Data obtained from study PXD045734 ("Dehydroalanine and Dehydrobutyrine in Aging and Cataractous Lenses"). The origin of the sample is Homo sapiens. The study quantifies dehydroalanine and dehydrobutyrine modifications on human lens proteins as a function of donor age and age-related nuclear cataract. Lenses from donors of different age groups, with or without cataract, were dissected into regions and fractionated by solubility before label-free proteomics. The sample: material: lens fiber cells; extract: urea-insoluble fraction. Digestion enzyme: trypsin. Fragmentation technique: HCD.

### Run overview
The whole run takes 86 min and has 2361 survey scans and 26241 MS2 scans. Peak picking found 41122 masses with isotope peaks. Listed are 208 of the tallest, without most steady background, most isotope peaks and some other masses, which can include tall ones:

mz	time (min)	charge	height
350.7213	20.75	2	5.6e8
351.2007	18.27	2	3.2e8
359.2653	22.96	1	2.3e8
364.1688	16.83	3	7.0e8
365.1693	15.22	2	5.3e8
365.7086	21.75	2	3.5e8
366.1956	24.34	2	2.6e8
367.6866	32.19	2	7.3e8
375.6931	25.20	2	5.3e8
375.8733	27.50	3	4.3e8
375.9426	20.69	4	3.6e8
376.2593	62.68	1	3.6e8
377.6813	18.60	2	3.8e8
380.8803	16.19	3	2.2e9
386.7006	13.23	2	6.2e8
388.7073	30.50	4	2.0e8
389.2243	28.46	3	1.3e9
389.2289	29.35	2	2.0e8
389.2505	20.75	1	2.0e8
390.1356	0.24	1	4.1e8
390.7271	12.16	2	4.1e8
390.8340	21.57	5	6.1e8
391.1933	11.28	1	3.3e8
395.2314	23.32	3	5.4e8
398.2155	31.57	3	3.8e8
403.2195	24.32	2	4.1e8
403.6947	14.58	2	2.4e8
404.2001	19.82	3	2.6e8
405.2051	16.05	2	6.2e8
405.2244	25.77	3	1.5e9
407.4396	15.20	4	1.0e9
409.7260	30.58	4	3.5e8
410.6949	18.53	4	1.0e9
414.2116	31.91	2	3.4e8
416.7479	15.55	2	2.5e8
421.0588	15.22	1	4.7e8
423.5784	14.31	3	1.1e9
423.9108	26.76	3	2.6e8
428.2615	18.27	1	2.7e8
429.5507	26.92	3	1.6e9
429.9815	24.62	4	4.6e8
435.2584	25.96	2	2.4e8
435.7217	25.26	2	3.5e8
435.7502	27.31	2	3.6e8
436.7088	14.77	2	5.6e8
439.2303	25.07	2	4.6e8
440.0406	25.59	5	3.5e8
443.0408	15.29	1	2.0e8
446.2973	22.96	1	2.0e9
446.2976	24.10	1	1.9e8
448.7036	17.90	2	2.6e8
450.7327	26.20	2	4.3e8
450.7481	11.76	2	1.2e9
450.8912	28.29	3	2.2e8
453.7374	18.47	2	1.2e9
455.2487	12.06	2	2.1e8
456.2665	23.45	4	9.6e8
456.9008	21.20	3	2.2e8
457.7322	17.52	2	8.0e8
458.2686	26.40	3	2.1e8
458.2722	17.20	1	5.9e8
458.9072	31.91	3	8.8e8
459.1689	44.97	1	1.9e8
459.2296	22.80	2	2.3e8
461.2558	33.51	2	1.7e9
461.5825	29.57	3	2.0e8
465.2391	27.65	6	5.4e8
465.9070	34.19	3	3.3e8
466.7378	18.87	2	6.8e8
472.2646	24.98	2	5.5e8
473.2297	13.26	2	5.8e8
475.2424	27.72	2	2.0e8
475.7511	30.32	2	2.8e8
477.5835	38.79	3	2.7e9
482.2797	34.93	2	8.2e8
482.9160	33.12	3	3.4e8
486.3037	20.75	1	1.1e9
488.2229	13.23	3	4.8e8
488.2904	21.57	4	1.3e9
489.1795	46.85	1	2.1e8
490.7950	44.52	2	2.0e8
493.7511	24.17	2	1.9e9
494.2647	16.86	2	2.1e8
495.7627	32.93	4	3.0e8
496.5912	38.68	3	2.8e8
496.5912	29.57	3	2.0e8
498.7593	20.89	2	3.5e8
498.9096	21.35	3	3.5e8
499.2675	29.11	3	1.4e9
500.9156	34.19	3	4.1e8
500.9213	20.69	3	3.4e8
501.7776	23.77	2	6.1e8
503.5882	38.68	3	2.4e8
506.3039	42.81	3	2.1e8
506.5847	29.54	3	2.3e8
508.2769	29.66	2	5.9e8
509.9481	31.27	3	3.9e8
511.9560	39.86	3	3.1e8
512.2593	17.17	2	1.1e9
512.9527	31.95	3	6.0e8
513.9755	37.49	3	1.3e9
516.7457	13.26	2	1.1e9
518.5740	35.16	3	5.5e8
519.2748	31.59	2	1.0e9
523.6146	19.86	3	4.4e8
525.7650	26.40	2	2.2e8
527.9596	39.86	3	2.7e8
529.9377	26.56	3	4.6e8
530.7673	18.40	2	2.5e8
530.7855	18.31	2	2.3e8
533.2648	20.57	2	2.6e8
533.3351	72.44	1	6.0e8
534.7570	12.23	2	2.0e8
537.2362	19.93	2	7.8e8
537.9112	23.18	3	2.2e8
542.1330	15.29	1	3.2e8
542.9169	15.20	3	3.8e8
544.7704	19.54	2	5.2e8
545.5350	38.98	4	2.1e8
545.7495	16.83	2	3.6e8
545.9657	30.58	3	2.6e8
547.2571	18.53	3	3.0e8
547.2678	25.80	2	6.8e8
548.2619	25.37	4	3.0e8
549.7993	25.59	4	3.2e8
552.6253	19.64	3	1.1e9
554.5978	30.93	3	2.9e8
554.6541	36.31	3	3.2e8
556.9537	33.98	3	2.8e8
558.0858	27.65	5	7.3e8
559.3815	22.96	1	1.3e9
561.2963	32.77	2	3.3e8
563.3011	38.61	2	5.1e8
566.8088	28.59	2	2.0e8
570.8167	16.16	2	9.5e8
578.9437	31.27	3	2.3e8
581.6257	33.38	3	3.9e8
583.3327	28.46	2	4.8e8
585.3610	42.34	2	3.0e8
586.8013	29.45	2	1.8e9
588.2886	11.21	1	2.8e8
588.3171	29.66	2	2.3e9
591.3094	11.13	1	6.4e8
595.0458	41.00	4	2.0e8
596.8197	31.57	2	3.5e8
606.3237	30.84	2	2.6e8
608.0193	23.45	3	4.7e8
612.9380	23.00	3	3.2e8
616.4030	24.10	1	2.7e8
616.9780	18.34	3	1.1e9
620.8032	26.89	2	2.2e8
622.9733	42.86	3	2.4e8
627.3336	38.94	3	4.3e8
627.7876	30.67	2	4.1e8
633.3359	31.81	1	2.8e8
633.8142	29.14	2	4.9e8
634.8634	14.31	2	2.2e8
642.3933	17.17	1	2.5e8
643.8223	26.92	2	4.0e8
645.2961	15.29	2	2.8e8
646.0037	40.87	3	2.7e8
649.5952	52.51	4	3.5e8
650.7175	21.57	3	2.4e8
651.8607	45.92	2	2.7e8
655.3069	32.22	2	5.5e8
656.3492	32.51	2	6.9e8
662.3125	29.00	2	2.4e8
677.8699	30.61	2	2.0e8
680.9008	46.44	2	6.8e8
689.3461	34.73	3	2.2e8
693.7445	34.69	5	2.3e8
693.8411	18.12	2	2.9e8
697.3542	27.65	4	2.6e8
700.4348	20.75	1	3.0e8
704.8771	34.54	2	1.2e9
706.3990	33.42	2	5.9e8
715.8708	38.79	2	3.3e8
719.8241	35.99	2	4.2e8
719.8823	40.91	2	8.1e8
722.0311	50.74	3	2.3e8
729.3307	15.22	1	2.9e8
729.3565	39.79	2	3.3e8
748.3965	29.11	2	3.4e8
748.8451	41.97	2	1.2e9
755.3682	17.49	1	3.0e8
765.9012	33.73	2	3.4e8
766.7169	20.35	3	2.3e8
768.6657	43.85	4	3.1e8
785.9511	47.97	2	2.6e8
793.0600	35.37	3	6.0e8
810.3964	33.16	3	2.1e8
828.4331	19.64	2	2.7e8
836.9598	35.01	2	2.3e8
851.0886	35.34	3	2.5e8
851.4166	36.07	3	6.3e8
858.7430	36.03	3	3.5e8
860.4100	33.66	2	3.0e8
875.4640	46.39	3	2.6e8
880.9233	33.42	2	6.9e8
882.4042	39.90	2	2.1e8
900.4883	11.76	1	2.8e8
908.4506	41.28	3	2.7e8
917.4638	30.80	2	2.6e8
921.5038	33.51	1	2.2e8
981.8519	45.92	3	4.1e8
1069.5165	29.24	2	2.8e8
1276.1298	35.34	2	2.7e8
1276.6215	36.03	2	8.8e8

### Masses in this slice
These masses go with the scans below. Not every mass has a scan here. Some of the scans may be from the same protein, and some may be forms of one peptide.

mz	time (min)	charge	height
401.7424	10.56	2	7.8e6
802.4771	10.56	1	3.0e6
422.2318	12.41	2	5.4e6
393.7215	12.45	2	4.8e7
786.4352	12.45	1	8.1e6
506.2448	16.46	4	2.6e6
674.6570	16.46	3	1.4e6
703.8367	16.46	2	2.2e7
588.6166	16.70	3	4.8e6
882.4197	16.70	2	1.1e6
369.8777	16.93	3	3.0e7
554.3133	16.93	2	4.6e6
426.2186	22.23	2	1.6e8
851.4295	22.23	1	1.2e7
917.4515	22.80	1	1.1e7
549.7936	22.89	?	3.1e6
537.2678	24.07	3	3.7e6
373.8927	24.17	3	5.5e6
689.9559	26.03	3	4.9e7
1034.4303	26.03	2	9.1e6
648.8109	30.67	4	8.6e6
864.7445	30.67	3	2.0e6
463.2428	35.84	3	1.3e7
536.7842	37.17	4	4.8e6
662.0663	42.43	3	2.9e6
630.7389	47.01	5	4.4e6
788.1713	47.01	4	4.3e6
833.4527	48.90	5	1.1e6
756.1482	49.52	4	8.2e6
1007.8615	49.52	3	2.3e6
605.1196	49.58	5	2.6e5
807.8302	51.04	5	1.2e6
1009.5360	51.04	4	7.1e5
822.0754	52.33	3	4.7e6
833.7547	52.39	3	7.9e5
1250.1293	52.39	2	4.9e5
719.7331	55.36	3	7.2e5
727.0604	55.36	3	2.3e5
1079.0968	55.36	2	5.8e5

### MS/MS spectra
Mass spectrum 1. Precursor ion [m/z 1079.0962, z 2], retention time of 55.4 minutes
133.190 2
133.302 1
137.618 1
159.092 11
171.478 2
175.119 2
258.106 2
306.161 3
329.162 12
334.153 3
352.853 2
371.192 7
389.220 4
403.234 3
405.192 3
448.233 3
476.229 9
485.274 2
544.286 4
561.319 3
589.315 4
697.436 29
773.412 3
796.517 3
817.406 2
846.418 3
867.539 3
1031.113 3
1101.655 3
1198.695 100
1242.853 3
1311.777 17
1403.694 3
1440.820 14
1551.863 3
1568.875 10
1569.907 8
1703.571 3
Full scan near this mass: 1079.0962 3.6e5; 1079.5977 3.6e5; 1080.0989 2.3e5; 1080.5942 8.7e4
Putative IDs:
#1 AAWFLQELPSFAVPAGILAR [0.99]
Matched peaks: y12 at 1198.695 | y7 at 697.436 | y13 at 1311.777 | y14 at 1440.820 | b3 at 329.162 | Imm-W at 159.092 | y15 at 1568.875 | b4 at 476.229 | int(LQE) at 371.192 | b5 at 589.315 | int(FLQ) at 389.220 | a4 at 448.233 | b7 at 846.418 | y9 at 867.539 | a5 at 561.319 | y11 at 1101.655 | int(WF) at 334.153 | y15-NH3 at 1551.863 | int(AWF) at 405.192 | int(WF-CO) at 306.161 | int(QE) at 258.106 | y1 at 175.119

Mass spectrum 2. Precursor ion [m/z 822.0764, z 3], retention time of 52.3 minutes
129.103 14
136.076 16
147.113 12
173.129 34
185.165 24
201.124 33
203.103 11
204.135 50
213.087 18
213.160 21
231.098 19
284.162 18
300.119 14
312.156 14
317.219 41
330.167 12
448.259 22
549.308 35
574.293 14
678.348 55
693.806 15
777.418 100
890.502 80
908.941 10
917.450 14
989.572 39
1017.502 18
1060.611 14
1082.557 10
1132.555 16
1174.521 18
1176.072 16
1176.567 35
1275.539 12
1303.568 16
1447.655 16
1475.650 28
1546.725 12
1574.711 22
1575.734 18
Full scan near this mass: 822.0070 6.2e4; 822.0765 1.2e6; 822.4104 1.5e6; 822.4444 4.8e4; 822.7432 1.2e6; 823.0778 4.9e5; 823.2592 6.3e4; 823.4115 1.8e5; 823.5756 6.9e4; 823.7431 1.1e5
Putative IDs:
#1 ISTESIQTYEETAVIVETMIGK + a sodium ion in place of a proton (+21.982 Da) (site open) [0.90]
Matched peaks: y7 at 777.418 | y8 at 890.502 | y6 at 678.348 | y2 at 204.135 | y3 at 317.219 | y9 at 989.572 | y5 at 549.308 | y21++ M+1 at 1176.567 | a2 at 173.129 | b2 at 201.124 | b13 at 1475.650 | int(VI-CO) at 185.165 | y4 at 448.259 | b14 at 1574.711 | int(VI) at 213.160 | int(TE) at 231.098 | b3-H2O at 284.162 | int(TE-H2O) at 213.087 | y18++ at 1017.502 | a13 at 1447.655 | b11 at 1303.568 | Imm-Y at 136.076 | y21++ at 1176.072 | y20++ at 1132.555 | y1-H2O at 129.103 | int(ESI-H2O) at 312.156 | y16++ at 917.450 | y10 at 1060.611 | a14 at 1546.725 | int(ESI) at 330.167 | y1 at 147.113 | int(TE-CO) at 203.103 | y16-NH3++ at 908.941

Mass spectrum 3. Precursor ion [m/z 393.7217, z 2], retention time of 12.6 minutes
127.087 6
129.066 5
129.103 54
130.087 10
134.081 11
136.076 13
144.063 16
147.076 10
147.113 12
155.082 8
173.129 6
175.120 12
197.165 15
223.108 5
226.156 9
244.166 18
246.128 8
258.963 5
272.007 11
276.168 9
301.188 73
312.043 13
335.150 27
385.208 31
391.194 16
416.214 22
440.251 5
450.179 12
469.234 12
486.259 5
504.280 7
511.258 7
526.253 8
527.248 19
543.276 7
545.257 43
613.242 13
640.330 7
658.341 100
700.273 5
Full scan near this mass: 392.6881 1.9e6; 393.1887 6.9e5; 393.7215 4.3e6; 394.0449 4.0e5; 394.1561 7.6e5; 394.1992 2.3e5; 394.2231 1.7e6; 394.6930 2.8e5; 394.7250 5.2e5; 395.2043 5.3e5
Putative IDs:
#1 KLEDGPK [0.99]
Matched peaks: y6 at 658.341 | y3 at 301.188 | y1-H2O at 129.103 | y5 at 545.257 | precursor-NH3++ at 385.208 | y4 at 416.214 | y5-H2O at 527.248 | y2 at 244.166 | y1 at 147.113 | b4-NH3 at 469.234 | y1-NH3 at 130.087 | y2-H2O at 226.156 | b5-NH3 at 526.253 | int(GP) at 155.082 | b6 at 640.330 | b5 at 543.276 | int(GP-CO) at 127.087 | b4 at 486.259

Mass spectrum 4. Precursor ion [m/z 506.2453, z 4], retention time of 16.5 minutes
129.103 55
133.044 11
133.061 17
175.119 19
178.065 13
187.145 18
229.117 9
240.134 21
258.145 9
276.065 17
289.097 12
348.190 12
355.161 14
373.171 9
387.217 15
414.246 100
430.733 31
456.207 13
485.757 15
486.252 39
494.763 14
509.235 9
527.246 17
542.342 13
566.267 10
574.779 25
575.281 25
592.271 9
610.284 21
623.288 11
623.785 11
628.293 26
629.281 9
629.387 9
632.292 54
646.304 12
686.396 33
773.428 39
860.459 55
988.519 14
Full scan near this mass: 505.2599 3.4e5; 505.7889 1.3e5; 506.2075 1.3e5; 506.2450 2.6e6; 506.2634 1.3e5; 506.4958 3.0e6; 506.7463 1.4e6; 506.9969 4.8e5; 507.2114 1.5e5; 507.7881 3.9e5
Putative IDs:
#1 EKDTATLN(+0.98)C(+57.02)QSSGSKPAAR [0.98]
Matched peaks: y4 at 414.246 | y9 at 860.459 | y12++ at 632.292 | y10-NH3++ at 486.252 | y8 at 773.428 | y7 at 686.396 | y9++ at 430.733 | b6-H2O at 628.293 | y11++ M+1 at 575.281 | y11++ at 574.779 | b2-H2O at 240.134 | y1 at 175.119 | int(N(+0.98)C(+57.02)) at 276.065 | b5-H2O at 527.246 | y10-H2O++ at 485.757 | y8++ at 387.217 | y10++ at 494.763 | b3-H2O at 355.161 | y10 at 988.519 | y5 at 542.342 | b4-H2O at 456.207 | int(C(+57.02)Q) at 289.097 | b6 at 646.304 | Imm-C(cam) at 133.044 | y12-NH3++ at 623.785 | y12-H2O++ at 623.288 | y11-NH3++ at 566.267 | b3 at 373.171 | b6-NH3 at 629.281 | b2 at 258.145 | int(LN(+0.98)) at 229.117

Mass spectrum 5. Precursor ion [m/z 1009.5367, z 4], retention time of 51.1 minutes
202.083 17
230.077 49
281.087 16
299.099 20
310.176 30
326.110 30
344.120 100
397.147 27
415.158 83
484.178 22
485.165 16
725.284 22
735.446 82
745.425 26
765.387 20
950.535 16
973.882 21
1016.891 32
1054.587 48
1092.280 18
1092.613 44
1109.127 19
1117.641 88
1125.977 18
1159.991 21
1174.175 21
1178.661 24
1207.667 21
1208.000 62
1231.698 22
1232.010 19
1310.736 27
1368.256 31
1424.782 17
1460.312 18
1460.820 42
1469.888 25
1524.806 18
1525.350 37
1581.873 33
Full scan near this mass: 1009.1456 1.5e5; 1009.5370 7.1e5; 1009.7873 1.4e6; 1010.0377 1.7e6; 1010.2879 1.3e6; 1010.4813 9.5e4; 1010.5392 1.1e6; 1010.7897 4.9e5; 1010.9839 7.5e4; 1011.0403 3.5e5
Putative IDs:
#1 (+57.02)-DGNASGTTLLEALDC(+57.02)ILPPTRPTDKPLRLPLQDVYK [0.40]
Matched peaks: b3 at 344.120 | y19++ at 1117.641 | b4 at 415.158 | y12++ at 735.446 | y32+++ M+1 at 1208.000 | b2 at 230.077 | y27+++ at 1054.587 | y28+++ M+1 at 1092.613 | y25++ M+1 at 1460.820 | y26+++ at 1016.891 | y23++ at 1368.256 | y2 at 310.176 | b3-H2O at 326.110 | y22++ at 1310.736 | b4-H2O at 397.147 | y19+++ at 745.425 | y12 at 1469.888 | y31+++ at 1178.661 | b5-H2O at 484.178 | y25+++ at 973.882 | y32+++ at 1207.667 | y20++ at 1174.175 | y19-NH3++ at 1109.127 | y28+++ at 1092.280 | y25++ at 1460.312 | a2 at 202.083 | y24++ at 1424.782 | b5-NH3 at 485.165

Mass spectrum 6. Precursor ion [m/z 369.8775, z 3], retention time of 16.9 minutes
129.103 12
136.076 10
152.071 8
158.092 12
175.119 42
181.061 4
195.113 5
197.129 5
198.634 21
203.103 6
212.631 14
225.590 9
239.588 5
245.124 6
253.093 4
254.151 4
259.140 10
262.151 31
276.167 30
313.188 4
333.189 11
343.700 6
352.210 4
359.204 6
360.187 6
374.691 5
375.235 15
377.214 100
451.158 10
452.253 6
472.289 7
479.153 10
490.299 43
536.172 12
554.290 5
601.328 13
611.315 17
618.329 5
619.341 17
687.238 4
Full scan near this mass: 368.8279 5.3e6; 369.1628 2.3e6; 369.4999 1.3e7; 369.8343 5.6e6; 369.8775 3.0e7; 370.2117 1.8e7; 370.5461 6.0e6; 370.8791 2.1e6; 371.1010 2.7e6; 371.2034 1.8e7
Putative IDs:
#1 KKTMELTTR [0.99]
Matched peaks: y3 at 377.214 | y4 at 490.299 | y1 at 175.119 | y2 at 276.167 | y5 at 619.341 | y5-H2O at 601.328 | b2++ at 129.103 | y1-NH3 at 158.092 | y2-NH3 at 259.140 | y4-H2O at 472.289 | y3-NH3 at 360.187 | y3-H2O at 359.204 | int(TT) at 203.103 | b5 at 618.329

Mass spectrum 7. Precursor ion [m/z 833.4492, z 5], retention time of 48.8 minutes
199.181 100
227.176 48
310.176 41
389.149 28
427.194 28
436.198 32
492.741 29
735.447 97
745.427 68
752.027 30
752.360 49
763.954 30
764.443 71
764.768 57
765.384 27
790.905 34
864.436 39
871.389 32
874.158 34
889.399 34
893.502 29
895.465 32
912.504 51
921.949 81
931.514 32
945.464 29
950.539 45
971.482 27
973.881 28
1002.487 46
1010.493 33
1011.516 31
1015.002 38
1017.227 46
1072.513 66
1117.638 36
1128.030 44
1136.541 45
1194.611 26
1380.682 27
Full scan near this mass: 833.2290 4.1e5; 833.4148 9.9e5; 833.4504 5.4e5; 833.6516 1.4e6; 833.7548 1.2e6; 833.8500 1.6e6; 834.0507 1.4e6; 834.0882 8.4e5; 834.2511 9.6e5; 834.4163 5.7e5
Putative IDs:
#1 K(+57.02)DGNASGTTLLEALDC(+57.02)ILPPTRPTDKPLRLPLQDVYK [0.15]
#2 (+57.02)-KDGNASGTTLLEALDC(+57.02)ILPPTRPTDKPLRLPLQDVYK [0.15]
#3 KD(+57.02)GNASGTTLLEALDC(+57.02)ILPPTRPTDKPLRLPLQDVYK [0.05]
The peaks do not settle the modification site.
Matched peaks (first sequence): y12++ at 735.447 | y19+++ at 745.427 | y23+++ at 912.504 | b10 at 1002.487 | y2 at 310.176 | y19++ at 1117.638 | y22+++ at 874.158 | b9 at 889.399 | b9-H2O at 871.389 | b9-H2O++ at 436.198 | b10-H2O++ at 492.741 | int(LDC(+57.02)) at 389.149 | y25+++ at 973.881

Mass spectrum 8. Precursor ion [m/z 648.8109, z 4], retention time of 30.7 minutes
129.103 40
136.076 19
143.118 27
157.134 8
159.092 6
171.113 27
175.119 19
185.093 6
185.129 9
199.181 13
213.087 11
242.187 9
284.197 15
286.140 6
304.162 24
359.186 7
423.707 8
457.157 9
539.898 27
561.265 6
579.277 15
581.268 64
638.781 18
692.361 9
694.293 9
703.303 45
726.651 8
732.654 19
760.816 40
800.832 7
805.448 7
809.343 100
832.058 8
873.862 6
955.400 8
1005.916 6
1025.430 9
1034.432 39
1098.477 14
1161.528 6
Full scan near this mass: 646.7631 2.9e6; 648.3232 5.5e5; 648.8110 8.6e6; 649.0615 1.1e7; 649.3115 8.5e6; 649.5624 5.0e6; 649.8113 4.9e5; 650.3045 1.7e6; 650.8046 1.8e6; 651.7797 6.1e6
Putative IDs:
#1 VAIIKGTYEPDEDWEEQREER [0.99]
Matched peaks: y12++ at 809.343 | y8++ at 581.268 | y10++ at 703.303 | y11++ at 760.816 | y16++ at 1034.432 | b2 at 171.113 | a2 at 143.118 | y12+++ at 539.898 | y2 at 304.162 | y17+++ at 732.654 | Imm-Y at 136.076 | y1 at 175.119 | y9++ at 638.781 | b3 at 284.197 | y17++ at 1098.477 | int(PD) at 213.087 | y16-H2O++ at 1025.430 | y10-H2O++ at 694.293 | int(IK) at 242.187 | int(PDED) at 457.157 | int(AI) at 185.129 | y14++ at 955.400 | y6++ at 423.707 | int(AI-CO) at 157.134 | y5++ at 359.186 | y12-NH3++ at 800.832 | y15++ at 1005.916 | y13++ at 873.862 | int(PD-CO) at 185.093 | y8 at 1161.528 | Imm-W at 159.092

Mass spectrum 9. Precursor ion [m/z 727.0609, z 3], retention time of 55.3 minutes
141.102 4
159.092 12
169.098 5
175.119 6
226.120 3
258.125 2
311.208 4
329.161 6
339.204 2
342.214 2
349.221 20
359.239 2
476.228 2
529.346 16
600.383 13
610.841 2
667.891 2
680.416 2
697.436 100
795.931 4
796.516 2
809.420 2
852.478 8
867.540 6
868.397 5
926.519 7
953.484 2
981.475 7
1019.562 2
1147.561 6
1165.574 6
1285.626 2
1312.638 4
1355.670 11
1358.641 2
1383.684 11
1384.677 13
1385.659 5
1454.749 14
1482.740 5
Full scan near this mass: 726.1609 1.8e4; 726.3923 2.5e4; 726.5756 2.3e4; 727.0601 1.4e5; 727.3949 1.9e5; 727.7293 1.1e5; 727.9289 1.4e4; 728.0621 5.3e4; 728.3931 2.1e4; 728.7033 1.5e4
Compared with scan 1, the neutral mass is about 21.98 Da heavier. The peaks in common include scan 1's b3, b4, y1, y7 and y9. Moved by the same mass: that scan's b7 to 868.397.
Putative IDs:
#1 AAWFLQELPSFAVPAGILAR, carrying a sodium ion in place of a proton (+21.982 Da) at an undetermined site [0.90]
Matched peaks: y7 at 697.436 | y7++ at 349.221 | y5 at 529.346 | a13 at 1454.749 | b12 M+1 at 1384.677 | y6 at 600.383 | Imm-W at 159.092 | b12 at 1383.684 | a12 at 1355.670 | y16++ at 852.478 | b8 at 981.475 | b10-H2O at 1147.561 | b10 at 1165.574 | y1 at 175.119 | b3 at 329.161 | y9 at 867.540 | b7 at 868.397 | b13 at 1482.740 | int(PA) at 169.098 | b11 at 1312.638 | y15++ at 795.931 | int(PA-CO) at 141.102 | int(PAG) at 226.120 | int(AVPA) at 339.204 | y7-NH3 at 680.416 | a8 at 953.484 | int(AW) at 258.125 | b4 at 476.228 | y3 at 359.239 | y3-NH3 at 342.214

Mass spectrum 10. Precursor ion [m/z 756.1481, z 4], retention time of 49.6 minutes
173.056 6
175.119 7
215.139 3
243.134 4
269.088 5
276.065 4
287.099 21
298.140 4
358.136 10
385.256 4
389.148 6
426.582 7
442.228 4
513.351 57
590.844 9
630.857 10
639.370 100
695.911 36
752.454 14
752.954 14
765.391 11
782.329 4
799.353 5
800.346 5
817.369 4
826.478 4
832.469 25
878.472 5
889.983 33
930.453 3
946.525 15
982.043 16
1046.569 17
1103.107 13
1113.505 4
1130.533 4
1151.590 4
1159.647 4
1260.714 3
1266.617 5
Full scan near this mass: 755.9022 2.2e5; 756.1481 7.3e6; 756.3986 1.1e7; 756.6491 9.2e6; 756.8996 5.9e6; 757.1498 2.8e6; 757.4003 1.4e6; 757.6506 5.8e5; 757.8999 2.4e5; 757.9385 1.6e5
Putative IDs:
#1 DGNASGTTLLEALDC(+57.02)ILPPTRPTDKPLR [0.99]
Matched peaks: y11++ at 639.370 | y4 at 513.351 | y12++ at 695.911 | y15++ at 889.983 | y14++ at 832.469 | b3 at 287.099 | y18++ at 1046.569 | y17++ at 982.043 | y16++ at 946.525 | y13++ M+1 at 752.954 | y13++ at 752.454 | y19++ at 1103.107 | y11-NH3++ at 630.857 | b4 at 358.136 | y10++ at 590.844 | y11+++ at 426.582 | y1 at 175.119 | int(LDC(+57.02)) at 389.148 | b2 at 173.056 | b3-H2O at 269.088 | b9-H2O at 799.353 | b9-NH3 at 800.346 | int(LE) at 243.134 | y7 at 826.478 | int(DC(+57.02)) at 276.065 | int(PTDK) at 442.228 | b12-NH3 at 1113.505 | b9 at 817.369 | y20++ at 1159.647 | b12 at 1130.533 | y3 at 385.256 | int(TL) at 215.139 | b10 at 930.453

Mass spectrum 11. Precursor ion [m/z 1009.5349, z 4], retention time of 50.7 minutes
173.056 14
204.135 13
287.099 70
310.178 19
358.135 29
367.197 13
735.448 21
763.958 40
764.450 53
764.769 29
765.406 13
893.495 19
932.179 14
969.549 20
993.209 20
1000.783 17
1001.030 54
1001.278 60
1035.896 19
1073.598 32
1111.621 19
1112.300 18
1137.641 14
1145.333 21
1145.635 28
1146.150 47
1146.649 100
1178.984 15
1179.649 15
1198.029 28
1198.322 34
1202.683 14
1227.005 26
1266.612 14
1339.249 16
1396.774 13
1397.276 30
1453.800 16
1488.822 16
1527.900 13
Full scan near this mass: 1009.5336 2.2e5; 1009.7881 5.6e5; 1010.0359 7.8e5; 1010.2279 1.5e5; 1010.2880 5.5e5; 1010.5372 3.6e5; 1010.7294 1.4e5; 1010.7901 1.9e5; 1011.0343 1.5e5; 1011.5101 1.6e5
Putative IDs:
#1 DGNASGTTLLEALDC(+57.02)ILPPTRPTDKPLRLPLQDVYK(+57.02) [0.15]
#2 DGNASGTTLLEALDC(+57.02)ILPPTRPTDK(+57.02)PLRLPLQDVYK [0.10]
#3 DGNASGTTLLEALDC(+57.02)ILPPTRPTD(+57.02)KPLRLPLQDVYK [0.05]
The peaks do not settle the modification site.
Matched peaks (first sequence): y19++ M+1 at 1146.649 | b3 at 287.099 | y19++ at 1146.150 | y12++ at 763.958 | y27+++ at 1073.598 | y23++ M+1 at 1397.276 | b4 at 358.135 | y26+++ at 1035.896 | y25++ at 1488.822 | y22++ at 1339.249 | y20++ at 1202.683 | y19-NH3++ at 1137.641 | b2 at 173.056 | y1 at 204.135 | y2 at 367.197 | y23++ at 1396.774

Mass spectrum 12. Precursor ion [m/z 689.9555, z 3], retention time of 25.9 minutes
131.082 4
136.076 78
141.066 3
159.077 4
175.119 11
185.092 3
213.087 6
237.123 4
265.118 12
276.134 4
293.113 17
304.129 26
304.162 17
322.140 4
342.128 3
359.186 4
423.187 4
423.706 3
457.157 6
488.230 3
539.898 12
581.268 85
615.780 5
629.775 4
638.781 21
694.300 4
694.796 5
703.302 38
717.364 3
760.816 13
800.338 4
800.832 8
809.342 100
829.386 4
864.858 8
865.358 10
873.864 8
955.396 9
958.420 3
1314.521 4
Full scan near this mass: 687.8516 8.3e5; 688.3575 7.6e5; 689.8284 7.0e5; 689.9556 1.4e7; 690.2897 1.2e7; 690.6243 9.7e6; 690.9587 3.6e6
Compared with scan 8, this peptide measures about 524.37 Da lighter. The peaks in common include that scan's y6++, y8++, y9++, y10++, y11++, y12++, y13++ and y14++.
Putative IDs:
#1 GTYEPDEDWEEQREER [0.99]
Matched peaks: y12++ at 809.342 | y8++ at 581.268 | Imm-Y at 136.076 | y10++ at 703.302 | b3-H2O at 304.129 | y9++ at 638.781 | y2 at 304.162 | int(YE) at 293.113 | y11++ at 760.816 | int(TY) at 265.118 | y1 at 175.119 | y13-NH3++ at 865.358 | y14++ at 955.396 | y13-H2O++ at 864.858 | y13++ at 873.864 | y12-NH3++ at 800.832 | int(PDED) at 457.157 | int(PD) at 213.087 | y10-NH3++ at 694.796 | y10-H2O++ at 694.300 | a2 at 131.082 | b3 at 322.140 | y5++ at 359.186 | y9-H2O++ at 629.775 | b2 at 159.077 | int(TY-CO) at 237.123 | y12-H2O++ at 800.338 | y6-NH3 at 829.386 | int(EPD) at 342.128 | y7-NH3 at 958.420 | y7++ at 488.230 | b2-H2O at 141.066 | y6++ at 423.706 | y5 at 717.364 | int(PD-CO) at 185.092

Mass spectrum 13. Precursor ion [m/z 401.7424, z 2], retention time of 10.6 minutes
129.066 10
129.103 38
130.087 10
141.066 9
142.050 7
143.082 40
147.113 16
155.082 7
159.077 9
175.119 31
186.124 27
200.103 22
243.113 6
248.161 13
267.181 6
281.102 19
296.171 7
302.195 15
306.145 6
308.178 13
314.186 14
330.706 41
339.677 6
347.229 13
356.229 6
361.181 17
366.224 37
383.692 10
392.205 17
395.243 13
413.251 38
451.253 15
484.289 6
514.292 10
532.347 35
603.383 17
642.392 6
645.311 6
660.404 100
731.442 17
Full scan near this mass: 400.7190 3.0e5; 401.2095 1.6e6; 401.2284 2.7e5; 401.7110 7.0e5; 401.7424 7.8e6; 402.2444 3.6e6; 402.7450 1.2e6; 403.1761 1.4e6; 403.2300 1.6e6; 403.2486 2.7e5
Putative IDs:
#1 AAGAGKVTK [0.99]
Matched peaks: y7 at 660.404 | y7++ at 330.706 | b2 at 143.082 | y1-H2O at 129.103 | y8++ at 366.224 | y5 at 532.347 | int(GK) at 186.124 | b3 at 200.103 | y8 at 731.442 | y6 at 603.383 | y1 at 147.113 | y6++ at 302.195 | y3 at 347.229 | y2 at 248.161 | y1-NH3 at 130.087 | int(AG) at 129.066 | y7-H2O at 642.392 | int(AGKV) at 356.229

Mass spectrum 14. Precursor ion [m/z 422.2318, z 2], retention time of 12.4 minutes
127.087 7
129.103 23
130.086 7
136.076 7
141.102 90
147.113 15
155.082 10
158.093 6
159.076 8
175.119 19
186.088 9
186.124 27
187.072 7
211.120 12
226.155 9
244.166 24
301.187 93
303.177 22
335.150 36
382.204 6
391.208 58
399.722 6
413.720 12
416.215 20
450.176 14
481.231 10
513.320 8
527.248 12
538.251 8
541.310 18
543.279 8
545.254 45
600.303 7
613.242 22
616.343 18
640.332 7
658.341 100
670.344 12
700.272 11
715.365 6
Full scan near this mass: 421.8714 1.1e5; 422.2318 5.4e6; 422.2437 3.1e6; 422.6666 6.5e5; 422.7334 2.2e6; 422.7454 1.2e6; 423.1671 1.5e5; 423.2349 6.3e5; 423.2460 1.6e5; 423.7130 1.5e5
Relative to scan 3, the neutral mass is about 57.02 Da heavier. Recurring here: that scan's y1, y2, y3, y4, y5 and y6. Shifted by that mass: scan 3's b4 to 543.279, b5 to 600.303.
Putative IDs:
#1 (+57.02)-KLEDGPK [0.80]
#2 K(+57.02)LEDGPK [0.10]
The peaks do not settle the modification site.
Matched peaks (first sequence): y6 at 658.341 | y3 at 301.187 | y5 at 545.254 | b1 at 186.124 | y2 at 244.166 | y1-H2O at 129.103 | y4 at 416.215 | y1 at 147.113 | y5-H2O at 527.248 | precursor-NH3++ at 413.720 | int(GP) at 155.082 | y2-H2O at 226.155 | b4 at 543.279 | y6-H2O at 640.332 | int(GP-CO) at 127.087 | b5 at 600.303 | y1-NH3 at 130.086

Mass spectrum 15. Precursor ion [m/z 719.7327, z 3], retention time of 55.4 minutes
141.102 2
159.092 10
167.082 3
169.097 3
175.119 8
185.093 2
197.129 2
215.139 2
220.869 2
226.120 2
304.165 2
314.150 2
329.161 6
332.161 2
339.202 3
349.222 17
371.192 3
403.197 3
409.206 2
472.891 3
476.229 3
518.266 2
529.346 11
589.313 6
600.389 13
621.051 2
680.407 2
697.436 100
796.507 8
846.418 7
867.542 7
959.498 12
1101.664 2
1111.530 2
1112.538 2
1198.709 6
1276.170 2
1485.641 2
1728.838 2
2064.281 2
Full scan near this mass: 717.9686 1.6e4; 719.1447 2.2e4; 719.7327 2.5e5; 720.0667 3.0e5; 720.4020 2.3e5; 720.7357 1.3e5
The same neutral mass as scan 1, at another charge and at about the same time. Recurring here: scan 1's b3, b4, b5, b7, y1, y7, y9 and y12.
Putative IDs:
#1 AAWFLQELPSFAVPAGILAR [0.99]
Matched peaks: y7 at 697.436 | y7++ at 349.222 | y6 at 600.389 | b8 at 959.498 | y5 at 529.346 | Imm-W at 159.092 | y1 at 175.119 | y8 at 796.507 | b7 at 846.418 | y9 at 867.542 | y12 at 1198.709 | b5 at 589.313 | b3 at 329.161 | b4 at 476.229 | int(AVPA) at 339.202 | int(PSFA) at 403.197 | int(LQE) at 371.192 | int(PA) at 169.097 | int(PS-H2O) at 167.082 | int(PA-CO) at 141.102 | int(PS) at 185.093 | int(PAG) at 226.120 | int(PSF-H2O) at 314.150 | y7-NH3 at 680.407 | int(PSF) at 332.161 | int(VP) at 197.129

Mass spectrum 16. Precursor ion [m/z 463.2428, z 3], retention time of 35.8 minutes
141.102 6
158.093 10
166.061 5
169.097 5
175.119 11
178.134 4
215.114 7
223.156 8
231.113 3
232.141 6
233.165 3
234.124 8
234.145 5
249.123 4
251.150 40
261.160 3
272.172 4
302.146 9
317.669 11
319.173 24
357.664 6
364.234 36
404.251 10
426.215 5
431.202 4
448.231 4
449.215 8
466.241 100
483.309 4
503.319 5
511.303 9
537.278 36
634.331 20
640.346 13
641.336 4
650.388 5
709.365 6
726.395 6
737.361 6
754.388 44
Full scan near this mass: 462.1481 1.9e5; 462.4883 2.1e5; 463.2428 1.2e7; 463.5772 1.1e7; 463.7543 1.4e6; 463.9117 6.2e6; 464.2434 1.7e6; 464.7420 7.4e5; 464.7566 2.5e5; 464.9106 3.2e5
Putative IDs:
#1 LHLFENPAFSGR [0.99]
Matched peaks: y4 at 466.241 | b6 at 754.388 | b2 at 251.150 | y5 at 537.278 | b3 at 364.234 | y3 at 319.173 | y6 at 634.331 | b5 at 640.346 | y6++ at 317.669 | y1 at 175.119 | y1-NH3 at 158.093 | b4 at 511.303 | y3-NH3 at 302.146 | a2 at 223.156 | y4-NH3 at 449.215 | y2-NH3 at 215.114 | y2 at 232.141 | int(PA-CO) at 141.102 | b6-NH3 at 737.361 | a6 at 726.395 | int(PA) at 169.097 | y4-H2O at 448.231 | a4 at 483.309 | int(LF-CO) at 233.165 | int(LF) at 261.160

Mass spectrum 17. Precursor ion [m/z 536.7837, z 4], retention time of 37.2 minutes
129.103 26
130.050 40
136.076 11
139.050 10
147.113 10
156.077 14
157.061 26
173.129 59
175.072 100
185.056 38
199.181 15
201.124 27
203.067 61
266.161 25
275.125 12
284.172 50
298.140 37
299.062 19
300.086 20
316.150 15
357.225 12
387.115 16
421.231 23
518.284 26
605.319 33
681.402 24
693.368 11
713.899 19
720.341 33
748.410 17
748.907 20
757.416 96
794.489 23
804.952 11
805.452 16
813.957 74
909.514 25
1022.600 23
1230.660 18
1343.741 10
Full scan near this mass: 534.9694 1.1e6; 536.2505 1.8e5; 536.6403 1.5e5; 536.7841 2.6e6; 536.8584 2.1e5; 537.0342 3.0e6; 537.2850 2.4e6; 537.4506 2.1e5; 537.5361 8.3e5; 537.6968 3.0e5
Putative IDs:
#1 DSDSLLSLRPLNIDSPHHK [0.99]
Matched peaks: a2 at 175.072 | y13++ at 757.416 | y14++ at 813.957 | b2 at 203.067 | int(SL-CO) at 173.129 | y2 at 284.172 | b2-H2O at 185.056 | int(DSL-H2O) at 298.140 | y5 at 605.319 | y6 at 720.341 | int(SL) at 201.124 | y1-H2O at 129.103 | y4 at 518.284 | y2-H2O at 266.161 | y3 at 421.231 | y13-NH3++ at 748.907 | b3-H2O at 300.086 | y12++ at 713.899 | y13-H2O++ at 748.410 | b4-H2O at 387.115 | y14-NH3++ at 805.452 | int(DSL) at 316.150 | int(HH) at 275.125 | int(SLR) at 357.225 | y14-H2O++ at 804.952 | y1 at 147.113

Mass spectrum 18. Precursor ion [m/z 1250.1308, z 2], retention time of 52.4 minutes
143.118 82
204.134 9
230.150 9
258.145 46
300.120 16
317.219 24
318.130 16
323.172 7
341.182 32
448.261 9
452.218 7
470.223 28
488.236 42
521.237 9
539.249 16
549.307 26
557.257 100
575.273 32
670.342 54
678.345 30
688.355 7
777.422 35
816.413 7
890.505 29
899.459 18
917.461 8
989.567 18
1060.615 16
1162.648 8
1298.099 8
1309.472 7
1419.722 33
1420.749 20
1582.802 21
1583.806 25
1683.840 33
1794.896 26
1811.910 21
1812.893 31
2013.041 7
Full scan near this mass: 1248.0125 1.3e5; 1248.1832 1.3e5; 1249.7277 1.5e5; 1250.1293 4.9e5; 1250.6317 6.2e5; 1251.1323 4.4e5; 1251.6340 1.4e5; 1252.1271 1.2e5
Relative to scan 2, the neutral mass is about 35.04 Da heavier. Recurring here: that scan's y3, y4, y5, y6, y7, y8, y9 and y10.
Putative IDs:
#1 (+57.02)-ISTESIQTYEETAVIVETMIGK [0.75]
Matched peaks: b5-H2O at 557.257 | a1 at 143.118 | b6-H2O at 670.342 | b2 at 258.145 | b4 at 488.236 | y7 at 777.422 | y15 at 1683.840 | y13 at 1419.722 | b3-H2O at 341.182 | b5 at 575.273 | y6 at 678.345 | y8 at 890.505 | b4-H2O at 470.223 | y5 at 549.307 | y16-NH3 at 1794.896 | y14 M+1 at 1583.806 | y3 at 317.219 | y16 at 1811.910 | y14 at 1582.802 | b8-H2O at 899.459 | y9 at 989.567 | int(STE) at 318.130 | y10 at 1060.615 | int(STE-H2O) at 300.120 | y2 at 204.134 | a2 at 230.150 | y4 at 448.261 | b8 at 917.461 | b6 at 688.355 | b7 at 816.413

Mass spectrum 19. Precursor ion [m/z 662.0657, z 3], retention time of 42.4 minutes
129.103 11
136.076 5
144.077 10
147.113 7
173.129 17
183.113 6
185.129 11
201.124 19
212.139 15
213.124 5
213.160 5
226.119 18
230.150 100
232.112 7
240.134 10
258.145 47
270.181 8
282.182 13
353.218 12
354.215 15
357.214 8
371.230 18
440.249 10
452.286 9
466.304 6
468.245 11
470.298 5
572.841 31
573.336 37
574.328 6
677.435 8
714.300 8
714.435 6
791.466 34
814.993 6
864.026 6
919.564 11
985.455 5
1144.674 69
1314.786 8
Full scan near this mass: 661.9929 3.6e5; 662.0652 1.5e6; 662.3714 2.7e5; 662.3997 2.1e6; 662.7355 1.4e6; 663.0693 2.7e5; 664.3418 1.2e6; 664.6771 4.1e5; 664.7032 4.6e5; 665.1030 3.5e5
Putative IDs:
#1 (+57.02)-SLVTVLGIPQKPIITGYK [0.70]
Matched peaks: a2 at 230.150 | y10 at 1144.674 | b2 at 258.145 | y7 at 791.466 | y10++ at 572.841 | int(VT) at 201.124 | int(TVLG) at 371.230 | int(PQ) at 226.119 | int(VT-CO) at 173.129 | int(PQK) at 354.215 | y4 at 468.245 | y8 at 919.564 | y1-H2O at 129.103 | b2-H2O at 240.134 | b4-H2O at 440.249 | int(VLG) at 270.181 | y12 at 1314.786 | b3 at 357.214 | int(PQKPII) at 677.435 | y1 at 147.113 | y13++ at 714.435 | y16++ at 864.026 | int(VT-H2O) at 183.113 | int(LV) at 213.160 | Imm-Y at 136.076

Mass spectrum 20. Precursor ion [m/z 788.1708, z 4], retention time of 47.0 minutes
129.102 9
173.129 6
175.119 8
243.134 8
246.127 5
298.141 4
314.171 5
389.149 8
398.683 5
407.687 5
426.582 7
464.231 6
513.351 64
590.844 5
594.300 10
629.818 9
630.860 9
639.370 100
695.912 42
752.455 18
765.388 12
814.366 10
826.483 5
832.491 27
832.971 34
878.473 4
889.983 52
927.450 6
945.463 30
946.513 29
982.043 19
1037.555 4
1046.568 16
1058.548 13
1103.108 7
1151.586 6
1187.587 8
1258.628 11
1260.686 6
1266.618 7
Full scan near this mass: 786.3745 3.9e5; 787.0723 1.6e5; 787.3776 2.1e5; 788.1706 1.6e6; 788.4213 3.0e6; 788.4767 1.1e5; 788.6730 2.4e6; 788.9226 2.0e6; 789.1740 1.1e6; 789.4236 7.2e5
Compared with scan 10, the neutral mass is about 128.09 Da heavier. Recurring here: that scan's y11++, y11+++, y12++, y13++, y15++, y17++, y18++ and y19++. Shifted by that mass: scan 10's b9 to 945.463 (b10 here), b10 to 1058.548 (b11 here), b12 to 1258.628 (b13 here).
Putative IDs:
#1 KDGNASGTTLLEALDC(+57.02)ILPPTRPTDKPLR [0.90]
Matched peaks: y11++ at 639.370 | y4 at 513.351 | y15++ at 889.983 | y12++ at 695.912 | b10 at 945.463 | y17++ at 982.043 | y13++ at 752.455 | y18++ at 1046.568 | b11 at 1058.548 | b13 at 1258.628 | b12++ at 594.300 | b9-H2O at 814.366 | y11-NH3++ at 630.860 | b13++ at 629.818 | b12 at 1187.587 | int(LDC(+57.02)) at 389.149 | y1 at 175.119 | int(LE) at 243.134 | y19++ at 1103.108 | y11+++ at 426.582 | y22++ at 1260.686 | b10-H2O at 927.450 | b10-H2O++ at 464.231 | y10++ at 590.844 | int(LEA) at 314.171 | b9-H2O++ at 407.687 | y7 at 826.483 | y18-H2O++ at 1037.555

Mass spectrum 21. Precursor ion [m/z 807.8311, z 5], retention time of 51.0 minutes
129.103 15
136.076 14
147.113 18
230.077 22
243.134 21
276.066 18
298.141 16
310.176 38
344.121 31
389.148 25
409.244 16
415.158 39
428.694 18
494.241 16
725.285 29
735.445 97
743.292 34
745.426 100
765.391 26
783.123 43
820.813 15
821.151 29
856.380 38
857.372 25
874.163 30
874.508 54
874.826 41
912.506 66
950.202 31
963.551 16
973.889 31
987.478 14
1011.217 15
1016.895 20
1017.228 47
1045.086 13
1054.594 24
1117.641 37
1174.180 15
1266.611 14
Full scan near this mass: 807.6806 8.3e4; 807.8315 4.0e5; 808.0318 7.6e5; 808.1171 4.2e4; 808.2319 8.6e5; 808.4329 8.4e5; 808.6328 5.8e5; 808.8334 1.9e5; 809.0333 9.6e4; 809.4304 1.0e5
Putative IDs:
#1 (+57.02)-DGNASGTTLLEALDC(+57.02)ILPPTRPTDKPLRLPLQDVYK [0.40]
Matched peaks: y19+++ at 745.426 | y12++ at 735.445 | y23+++ at 912.506 | y26+++ M+1 at 1017.228 | y20+++ at 783.123 | b4 at 415.158 | y2 at 310.176 | b9-H2O at 856.380 | y19++ at 1117.641 | b8-H2O at 743.292 | b3 at 344.121 | y25+++ at 973.889 | y24+++ at 950.202 | y22+++ at 874.163 | y21+++ M+1 at 821.151 | int(LDC(+57.02)) at 389.148 | b9-NH3 at 857.372 | y27+++ at 1054.594 | b2 at 230.077 | int(LE) at 243.134 | y26+++ at 1016.895 | int(DC(+57.02)) at 276.066 | y1 at 147.113 | y3 at 409.244 | y1-H2O at 129.103 | y21+++ at 820.813 | y20++ at 1174.180 | b10 at 987.478 | Imm-Y at 136.076

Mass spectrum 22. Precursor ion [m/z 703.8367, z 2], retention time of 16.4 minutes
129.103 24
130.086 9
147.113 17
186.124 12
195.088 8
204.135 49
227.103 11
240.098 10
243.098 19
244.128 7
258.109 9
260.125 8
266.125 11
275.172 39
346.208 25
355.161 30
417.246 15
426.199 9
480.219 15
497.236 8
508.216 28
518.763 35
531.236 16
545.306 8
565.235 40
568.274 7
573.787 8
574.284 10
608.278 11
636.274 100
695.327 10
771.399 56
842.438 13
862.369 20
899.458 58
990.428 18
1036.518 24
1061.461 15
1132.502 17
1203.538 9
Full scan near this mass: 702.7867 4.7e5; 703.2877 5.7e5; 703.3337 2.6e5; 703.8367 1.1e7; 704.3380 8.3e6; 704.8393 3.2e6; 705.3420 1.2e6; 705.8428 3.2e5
Putative IDs:
#1 (+42.01)-AEQHGAPEQAAAGK [0.99]
Matched peaks: b6 at 636.274 | y10 at 899.458 | y8 at 771.399 | y2 at 204.135 | b5 at 565.235 | y3 at 275.172 | y11++ at 518.763 | int(PEQ) at 355.161 | b4 at 508.216 | y4 at 346.208 | y1-H2O at 129.103 | y11 at 1036.518 | b8 at 862.369 | b2 at 243.098 | b9 at 990.428 | b11 at 1132.502 | y1 at 147.113 | b10++ at 531.236 | y5 at 417.246 | a4 at 480.219 | b10 at 1061.461 | y9 at 842.438 | y2-H2O at 186.124 | a6 at 608.278 | int(PE) at 227.103 | int(QH) at 266.125 | y12-NH3++ at 574.284 | int(EQ-H2O) at 240.098 | precursor-NH3++ at 695.327 | int(APEQ) at 426.199 | b12 at 1203.538 | y1-NH3 at 130.086 | int(EQ) at 258.109 | int(PEQAA) at 497.236 | y6 at 545.306 | int(HG) at 195.088 | y12-H2O++ at 573.787 | int(PEQAAA) at 568.274

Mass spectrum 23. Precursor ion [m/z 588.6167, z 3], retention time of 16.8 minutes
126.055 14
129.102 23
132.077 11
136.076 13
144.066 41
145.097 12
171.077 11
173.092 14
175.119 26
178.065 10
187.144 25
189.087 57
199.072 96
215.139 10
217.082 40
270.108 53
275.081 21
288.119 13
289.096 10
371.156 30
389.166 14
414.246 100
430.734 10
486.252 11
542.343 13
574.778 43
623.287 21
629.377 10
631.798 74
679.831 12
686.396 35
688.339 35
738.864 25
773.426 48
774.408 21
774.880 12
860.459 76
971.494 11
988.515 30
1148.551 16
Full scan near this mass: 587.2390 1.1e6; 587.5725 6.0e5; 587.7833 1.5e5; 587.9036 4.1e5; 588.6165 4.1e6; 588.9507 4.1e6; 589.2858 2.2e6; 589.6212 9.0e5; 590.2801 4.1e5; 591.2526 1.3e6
Compared with scan 4, the neutral mass is about 258.12 Da lighter. The peaks in common include that scan's y4, y5, y7, y8, y9, y9++, y10 and y11++.
Putative IDs:
#1 DTATLNC(+57.02)QSSGSKPAAR [0.99]
Matched peaks: y4 at 414.246 | b2-H2O at 199.072 | y9 at 860.459 | y12++ at 631.798 | a2 at 189.087 | b3-H2O at 270.108 | y8 at 773.426 | y11++ at 574.778 | b2 at 217.082 | y13++ at 688.339 | y7 at 686.396 | y10 at 988.515 | b4-H2O at 371.156 | y1 at 175.119 | int(TL-CO) at 187.144 | y14++ at 738.864 | y12-NH3++ at 623.287 | int(NC(+57.02)) at 275.081 | y11 at 1148.551 | b4 at 389.166 | int(TA) at 173.092 | y5 at 542.343 | b3 at 288.119 | int(TA-CO) at 145.097 | y13-NH3++ at 679.831 | y10-NH3++ at 486.252 | y10-NH3 at 971.494 | int(TL) at 215.139 | y6 at 629.377 | int(C(+57.02)Q) at 289.096 | y9++ at 430.734

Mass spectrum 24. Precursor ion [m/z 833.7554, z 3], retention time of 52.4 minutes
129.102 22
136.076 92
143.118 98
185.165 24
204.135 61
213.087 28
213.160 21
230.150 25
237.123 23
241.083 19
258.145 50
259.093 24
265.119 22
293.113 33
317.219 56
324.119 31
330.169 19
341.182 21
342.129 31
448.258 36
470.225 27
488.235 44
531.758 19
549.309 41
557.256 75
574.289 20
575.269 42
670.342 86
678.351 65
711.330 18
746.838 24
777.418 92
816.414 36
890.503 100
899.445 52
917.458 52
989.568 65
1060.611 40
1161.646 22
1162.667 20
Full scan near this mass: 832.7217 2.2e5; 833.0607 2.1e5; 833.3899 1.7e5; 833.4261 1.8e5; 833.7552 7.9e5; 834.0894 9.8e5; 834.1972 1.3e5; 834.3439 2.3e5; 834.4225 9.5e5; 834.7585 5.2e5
Against scan 2, this peptide measures about 35.04 Da heavier. Recurring here: that scan's y3, y4, y5, y6, y7, y8, y9 and y10.
Putative IDs:
#1 (+57.02)-ISTESIQTYEETAVIVETMIGK [0.75]
Matched peaks: y8 at 890.503 | a1 at 143.118 | y7 at 777.418 | Imm-Y at 136.076 | b6-H2O at 670.342 | b5-H2O at 557.256 | y9 at 989.568 | y6 at 678.351 | y2 at 204.135 | y3 at 317.219 | b8 at 917.458 | b8-H2O at 899.445 | b2 at 258.145 | b4 at 488.235 | b5 at 575.269 | y5 at 549.309 | y10 at 1060.611 | y4 at 448.258 | b7 at 816.414 | int(YE) at 293.113 | b4-H2O at 470.225 | a2 at 230.150 | int(VI-CO) at 185.165 | int(EE) at 259.093 | int(TY-CO) at 237.123 | int(TY) at 265.119 | y1-H2O at 129.102 | y11 at 1161.646 | b3-H2O at 341.182 | int(VI) at 213.160 | int(ESI) at 330.169 | int(EE-H2O) at 241.083

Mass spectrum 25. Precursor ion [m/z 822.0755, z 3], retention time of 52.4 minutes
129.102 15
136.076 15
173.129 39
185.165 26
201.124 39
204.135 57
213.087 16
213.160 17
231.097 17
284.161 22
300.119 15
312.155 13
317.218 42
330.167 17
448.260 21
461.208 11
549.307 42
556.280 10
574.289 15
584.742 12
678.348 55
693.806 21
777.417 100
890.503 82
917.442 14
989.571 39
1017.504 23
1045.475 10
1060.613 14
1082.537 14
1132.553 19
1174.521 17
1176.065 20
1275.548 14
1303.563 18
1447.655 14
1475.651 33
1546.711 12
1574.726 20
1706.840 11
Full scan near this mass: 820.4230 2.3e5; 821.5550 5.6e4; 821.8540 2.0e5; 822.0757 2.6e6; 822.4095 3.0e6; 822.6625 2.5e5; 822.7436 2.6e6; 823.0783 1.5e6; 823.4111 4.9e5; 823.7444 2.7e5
The same neutral mass and time as scan 2, whose y7, y8, y9, y10, y16++, y18++, y20++ and y21++ recur. So it is probably the same peptide, though this scan can't settle it alone.
Putative IDs: no peptide assigned

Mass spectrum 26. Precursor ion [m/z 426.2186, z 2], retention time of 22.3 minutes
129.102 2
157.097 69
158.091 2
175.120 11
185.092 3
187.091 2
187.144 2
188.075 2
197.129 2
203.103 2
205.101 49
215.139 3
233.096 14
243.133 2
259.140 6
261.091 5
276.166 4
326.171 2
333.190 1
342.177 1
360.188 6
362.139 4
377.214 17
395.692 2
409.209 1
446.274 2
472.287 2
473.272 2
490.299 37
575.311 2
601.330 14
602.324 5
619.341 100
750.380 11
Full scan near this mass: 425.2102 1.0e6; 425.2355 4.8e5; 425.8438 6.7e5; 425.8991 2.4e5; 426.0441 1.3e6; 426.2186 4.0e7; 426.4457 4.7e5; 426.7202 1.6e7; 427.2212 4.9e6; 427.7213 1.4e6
Relative to scan 6, this peptide measures about 256.19 Da lighter. Shared peaks include scan 6's y1, y2, y3, y4 and y5. Shifted by that mass: scan 6's b5 to 362.139 (b3 here).
Putative IDs:
#1 TMELTTR [0.99]
Matched peaks: y5 at 619.341 | a2 at 205.101 | y4 at 490.299 | y3 at 377.214 | b2 at 233.096 | y5-H2O at 601.330 | y1 at 175.120 | y6 at 750.380 | y2-NH3 at 259.140 | y3-NH3 at 360.188 | int(ME) at 261.091 | y2 at 276.166 | b3 at 362.139 | int(LT) at 215.139 | int(TT-H2O) at 185.092 | int(LT-H2O) at 197.129 | y4-H2O at 472.287 | y1-NH3 at 158.091 | int(EL) at 243.133 | int(TT) at 203.103 | int(LT-CO) at 187.144 | y4-NH3 at 473.272

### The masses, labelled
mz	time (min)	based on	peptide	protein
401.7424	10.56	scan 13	AAGAGKVTK	EEF1A1 (or a close relative)
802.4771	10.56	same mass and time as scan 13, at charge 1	AAGAGKVTK	EEF1A1 (or a close relative)
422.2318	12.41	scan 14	(+57.02)-KLEDGPK (site uncertain)	EEF1A1 (or a close relative)
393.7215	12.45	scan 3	KLEDGPK	EEF1A1 (or a close relative)
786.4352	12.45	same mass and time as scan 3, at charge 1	KLEDGPK	EEF1A1 (or a close relative)
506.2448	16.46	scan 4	EKDTATLN(+0.98)C(+57.02)QSSGSKPAAR	CADM3
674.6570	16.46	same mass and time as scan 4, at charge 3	EKDTATLN(+0.98)C(+57.02)QSSGSKPAAR	CADM3
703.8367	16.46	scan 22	(+42.01)-AEQHGAPEQAAAGK	CRYBB3
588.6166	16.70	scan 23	DTATLNC(+57.02)QSSGSKPAAR	CADM3
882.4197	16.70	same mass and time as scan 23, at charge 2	DTATLNC(+57.02)QSSGSKPAAR	CADM3
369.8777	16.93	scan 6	KKTMELTTR	AQP5
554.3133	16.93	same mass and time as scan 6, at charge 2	KKTMELTTR	AQP5
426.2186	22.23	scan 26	TMELTTR	AQP5
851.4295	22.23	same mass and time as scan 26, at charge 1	TMELTTR	AQP5
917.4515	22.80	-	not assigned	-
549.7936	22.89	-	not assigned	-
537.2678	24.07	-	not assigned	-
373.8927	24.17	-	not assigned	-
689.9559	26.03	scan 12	GTYEPDEDWEEQREER	AQP5
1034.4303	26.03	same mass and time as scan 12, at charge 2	GTYEPDEDWEEQREER	AQP5
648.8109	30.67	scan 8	VAIIKGTYEPDEDWEEQREER	AQP5
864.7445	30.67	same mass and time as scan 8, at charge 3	VAIIKGTYEPDEDWEEQREER	AQP5
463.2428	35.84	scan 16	LHLFENPAFSGR	CRYBB3
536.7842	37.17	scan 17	DSDSLLSLRPLNIDSPHHK	CRYBB3
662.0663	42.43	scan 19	(+57.02)-SLVTVLGIPQKPIITGYK (uncertain)	CADM3, if the peptide is right
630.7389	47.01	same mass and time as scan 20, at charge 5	KDGNASGTTLLEALDC(+57.02)ILPPTRPTDKPLR	EEF1A1 (or a close relative)
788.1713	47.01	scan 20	KDGNASGTTLLEALDC(+57.02)ILPPTRPTDKPLR	EEF1A1 (or a close relative)
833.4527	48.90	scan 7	K(+57.02)DGNASGTTLLEALDC(+57.02)ILPPTRPTDKPLRLPLQDVYK (only a guess)	EEF1A1 (or a close relative), if the peptide is right
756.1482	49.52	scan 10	DGNASGTTLLEALDC(+57.02)ILPPTRPTDKPLR	EEF1A1 (or a close relative)
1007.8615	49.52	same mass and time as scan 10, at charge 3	DGNASGTTLLEALDC(+57.02)ILPPTRPTDKPLR	EEF1A1 (or a close relative)
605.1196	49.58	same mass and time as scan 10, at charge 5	DGNASGTTLLEALDC(+57.02)ILPPTRPTDKPLR	EEF1A1 (or a close relative)
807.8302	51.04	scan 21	(+57.02)-DGNASGTTLLEALDC(+57.02)ILPPTRPTDKPLRLPLQDVYK (only a guess)	EEF1A1 (or a close relative), if the peptide is right
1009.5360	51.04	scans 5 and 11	(+57.02)-DGNASGTTLLEALDC(+57.02)ILPPTRPTDKPLRLPLQDVYK (only a guess)	EEF1A1 (or a close relative), if the peptide is right
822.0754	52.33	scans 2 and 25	ISTESIQTYEETAVIVETMIGK with a sodium ion in place of a proton (+21.982 Da) (unlocalised)	BFSP1
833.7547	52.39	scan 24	(+57.02)-ISTESIQTYEETAVIVETMIGK (uncertain)	BFSP1, if the peptide is right
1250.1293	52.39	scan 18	(+57.02)-ISTESIQTYEETAVIVETMIGK (uncertain)	BFSP1, if the peptide is right
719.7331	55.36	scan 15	AAWFLQELPSFAVPAGILAR	SRD5A2
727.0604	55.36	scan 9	AAWFLQELPSFAVPAGILAR + a sodium ion in place of a proton (+21.982 Da) (site open)	SRD5A2
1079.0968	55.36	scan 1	AAWFLQELPSFAVPAGILAR	SRD5A2

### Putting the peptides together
- Scans 3, 10, 13, 14 and 20: 4 peptides of Elongation factor 1-alpha 1 (EEF1A1, P68104). These scans cover residues 219-247, 386-392 and 445-453 of its 462 residues. Each could also come from a close relative. Scans 5, 7, 11 and 21 may belong here too.
- Scans 4 and 23: 2 peptides of Cell adhesion molecule 3 (CADM3, Q8N126). These scans cover residues 144-162 of its 398 residues. Scan 19 may belong here too.
- Scans 6, 8, 12 and 26: 4 peptides of Aquaporin-5 (AQP5, P55064). These scans cover residues 236-265 of its 265 residues.
- Scans 16, 17 and 22: 3 peptides of Beta-crystallin B3 (CRYBB3, P26998). These scans cover residues 2-15 and 97-127 of its 211 residues.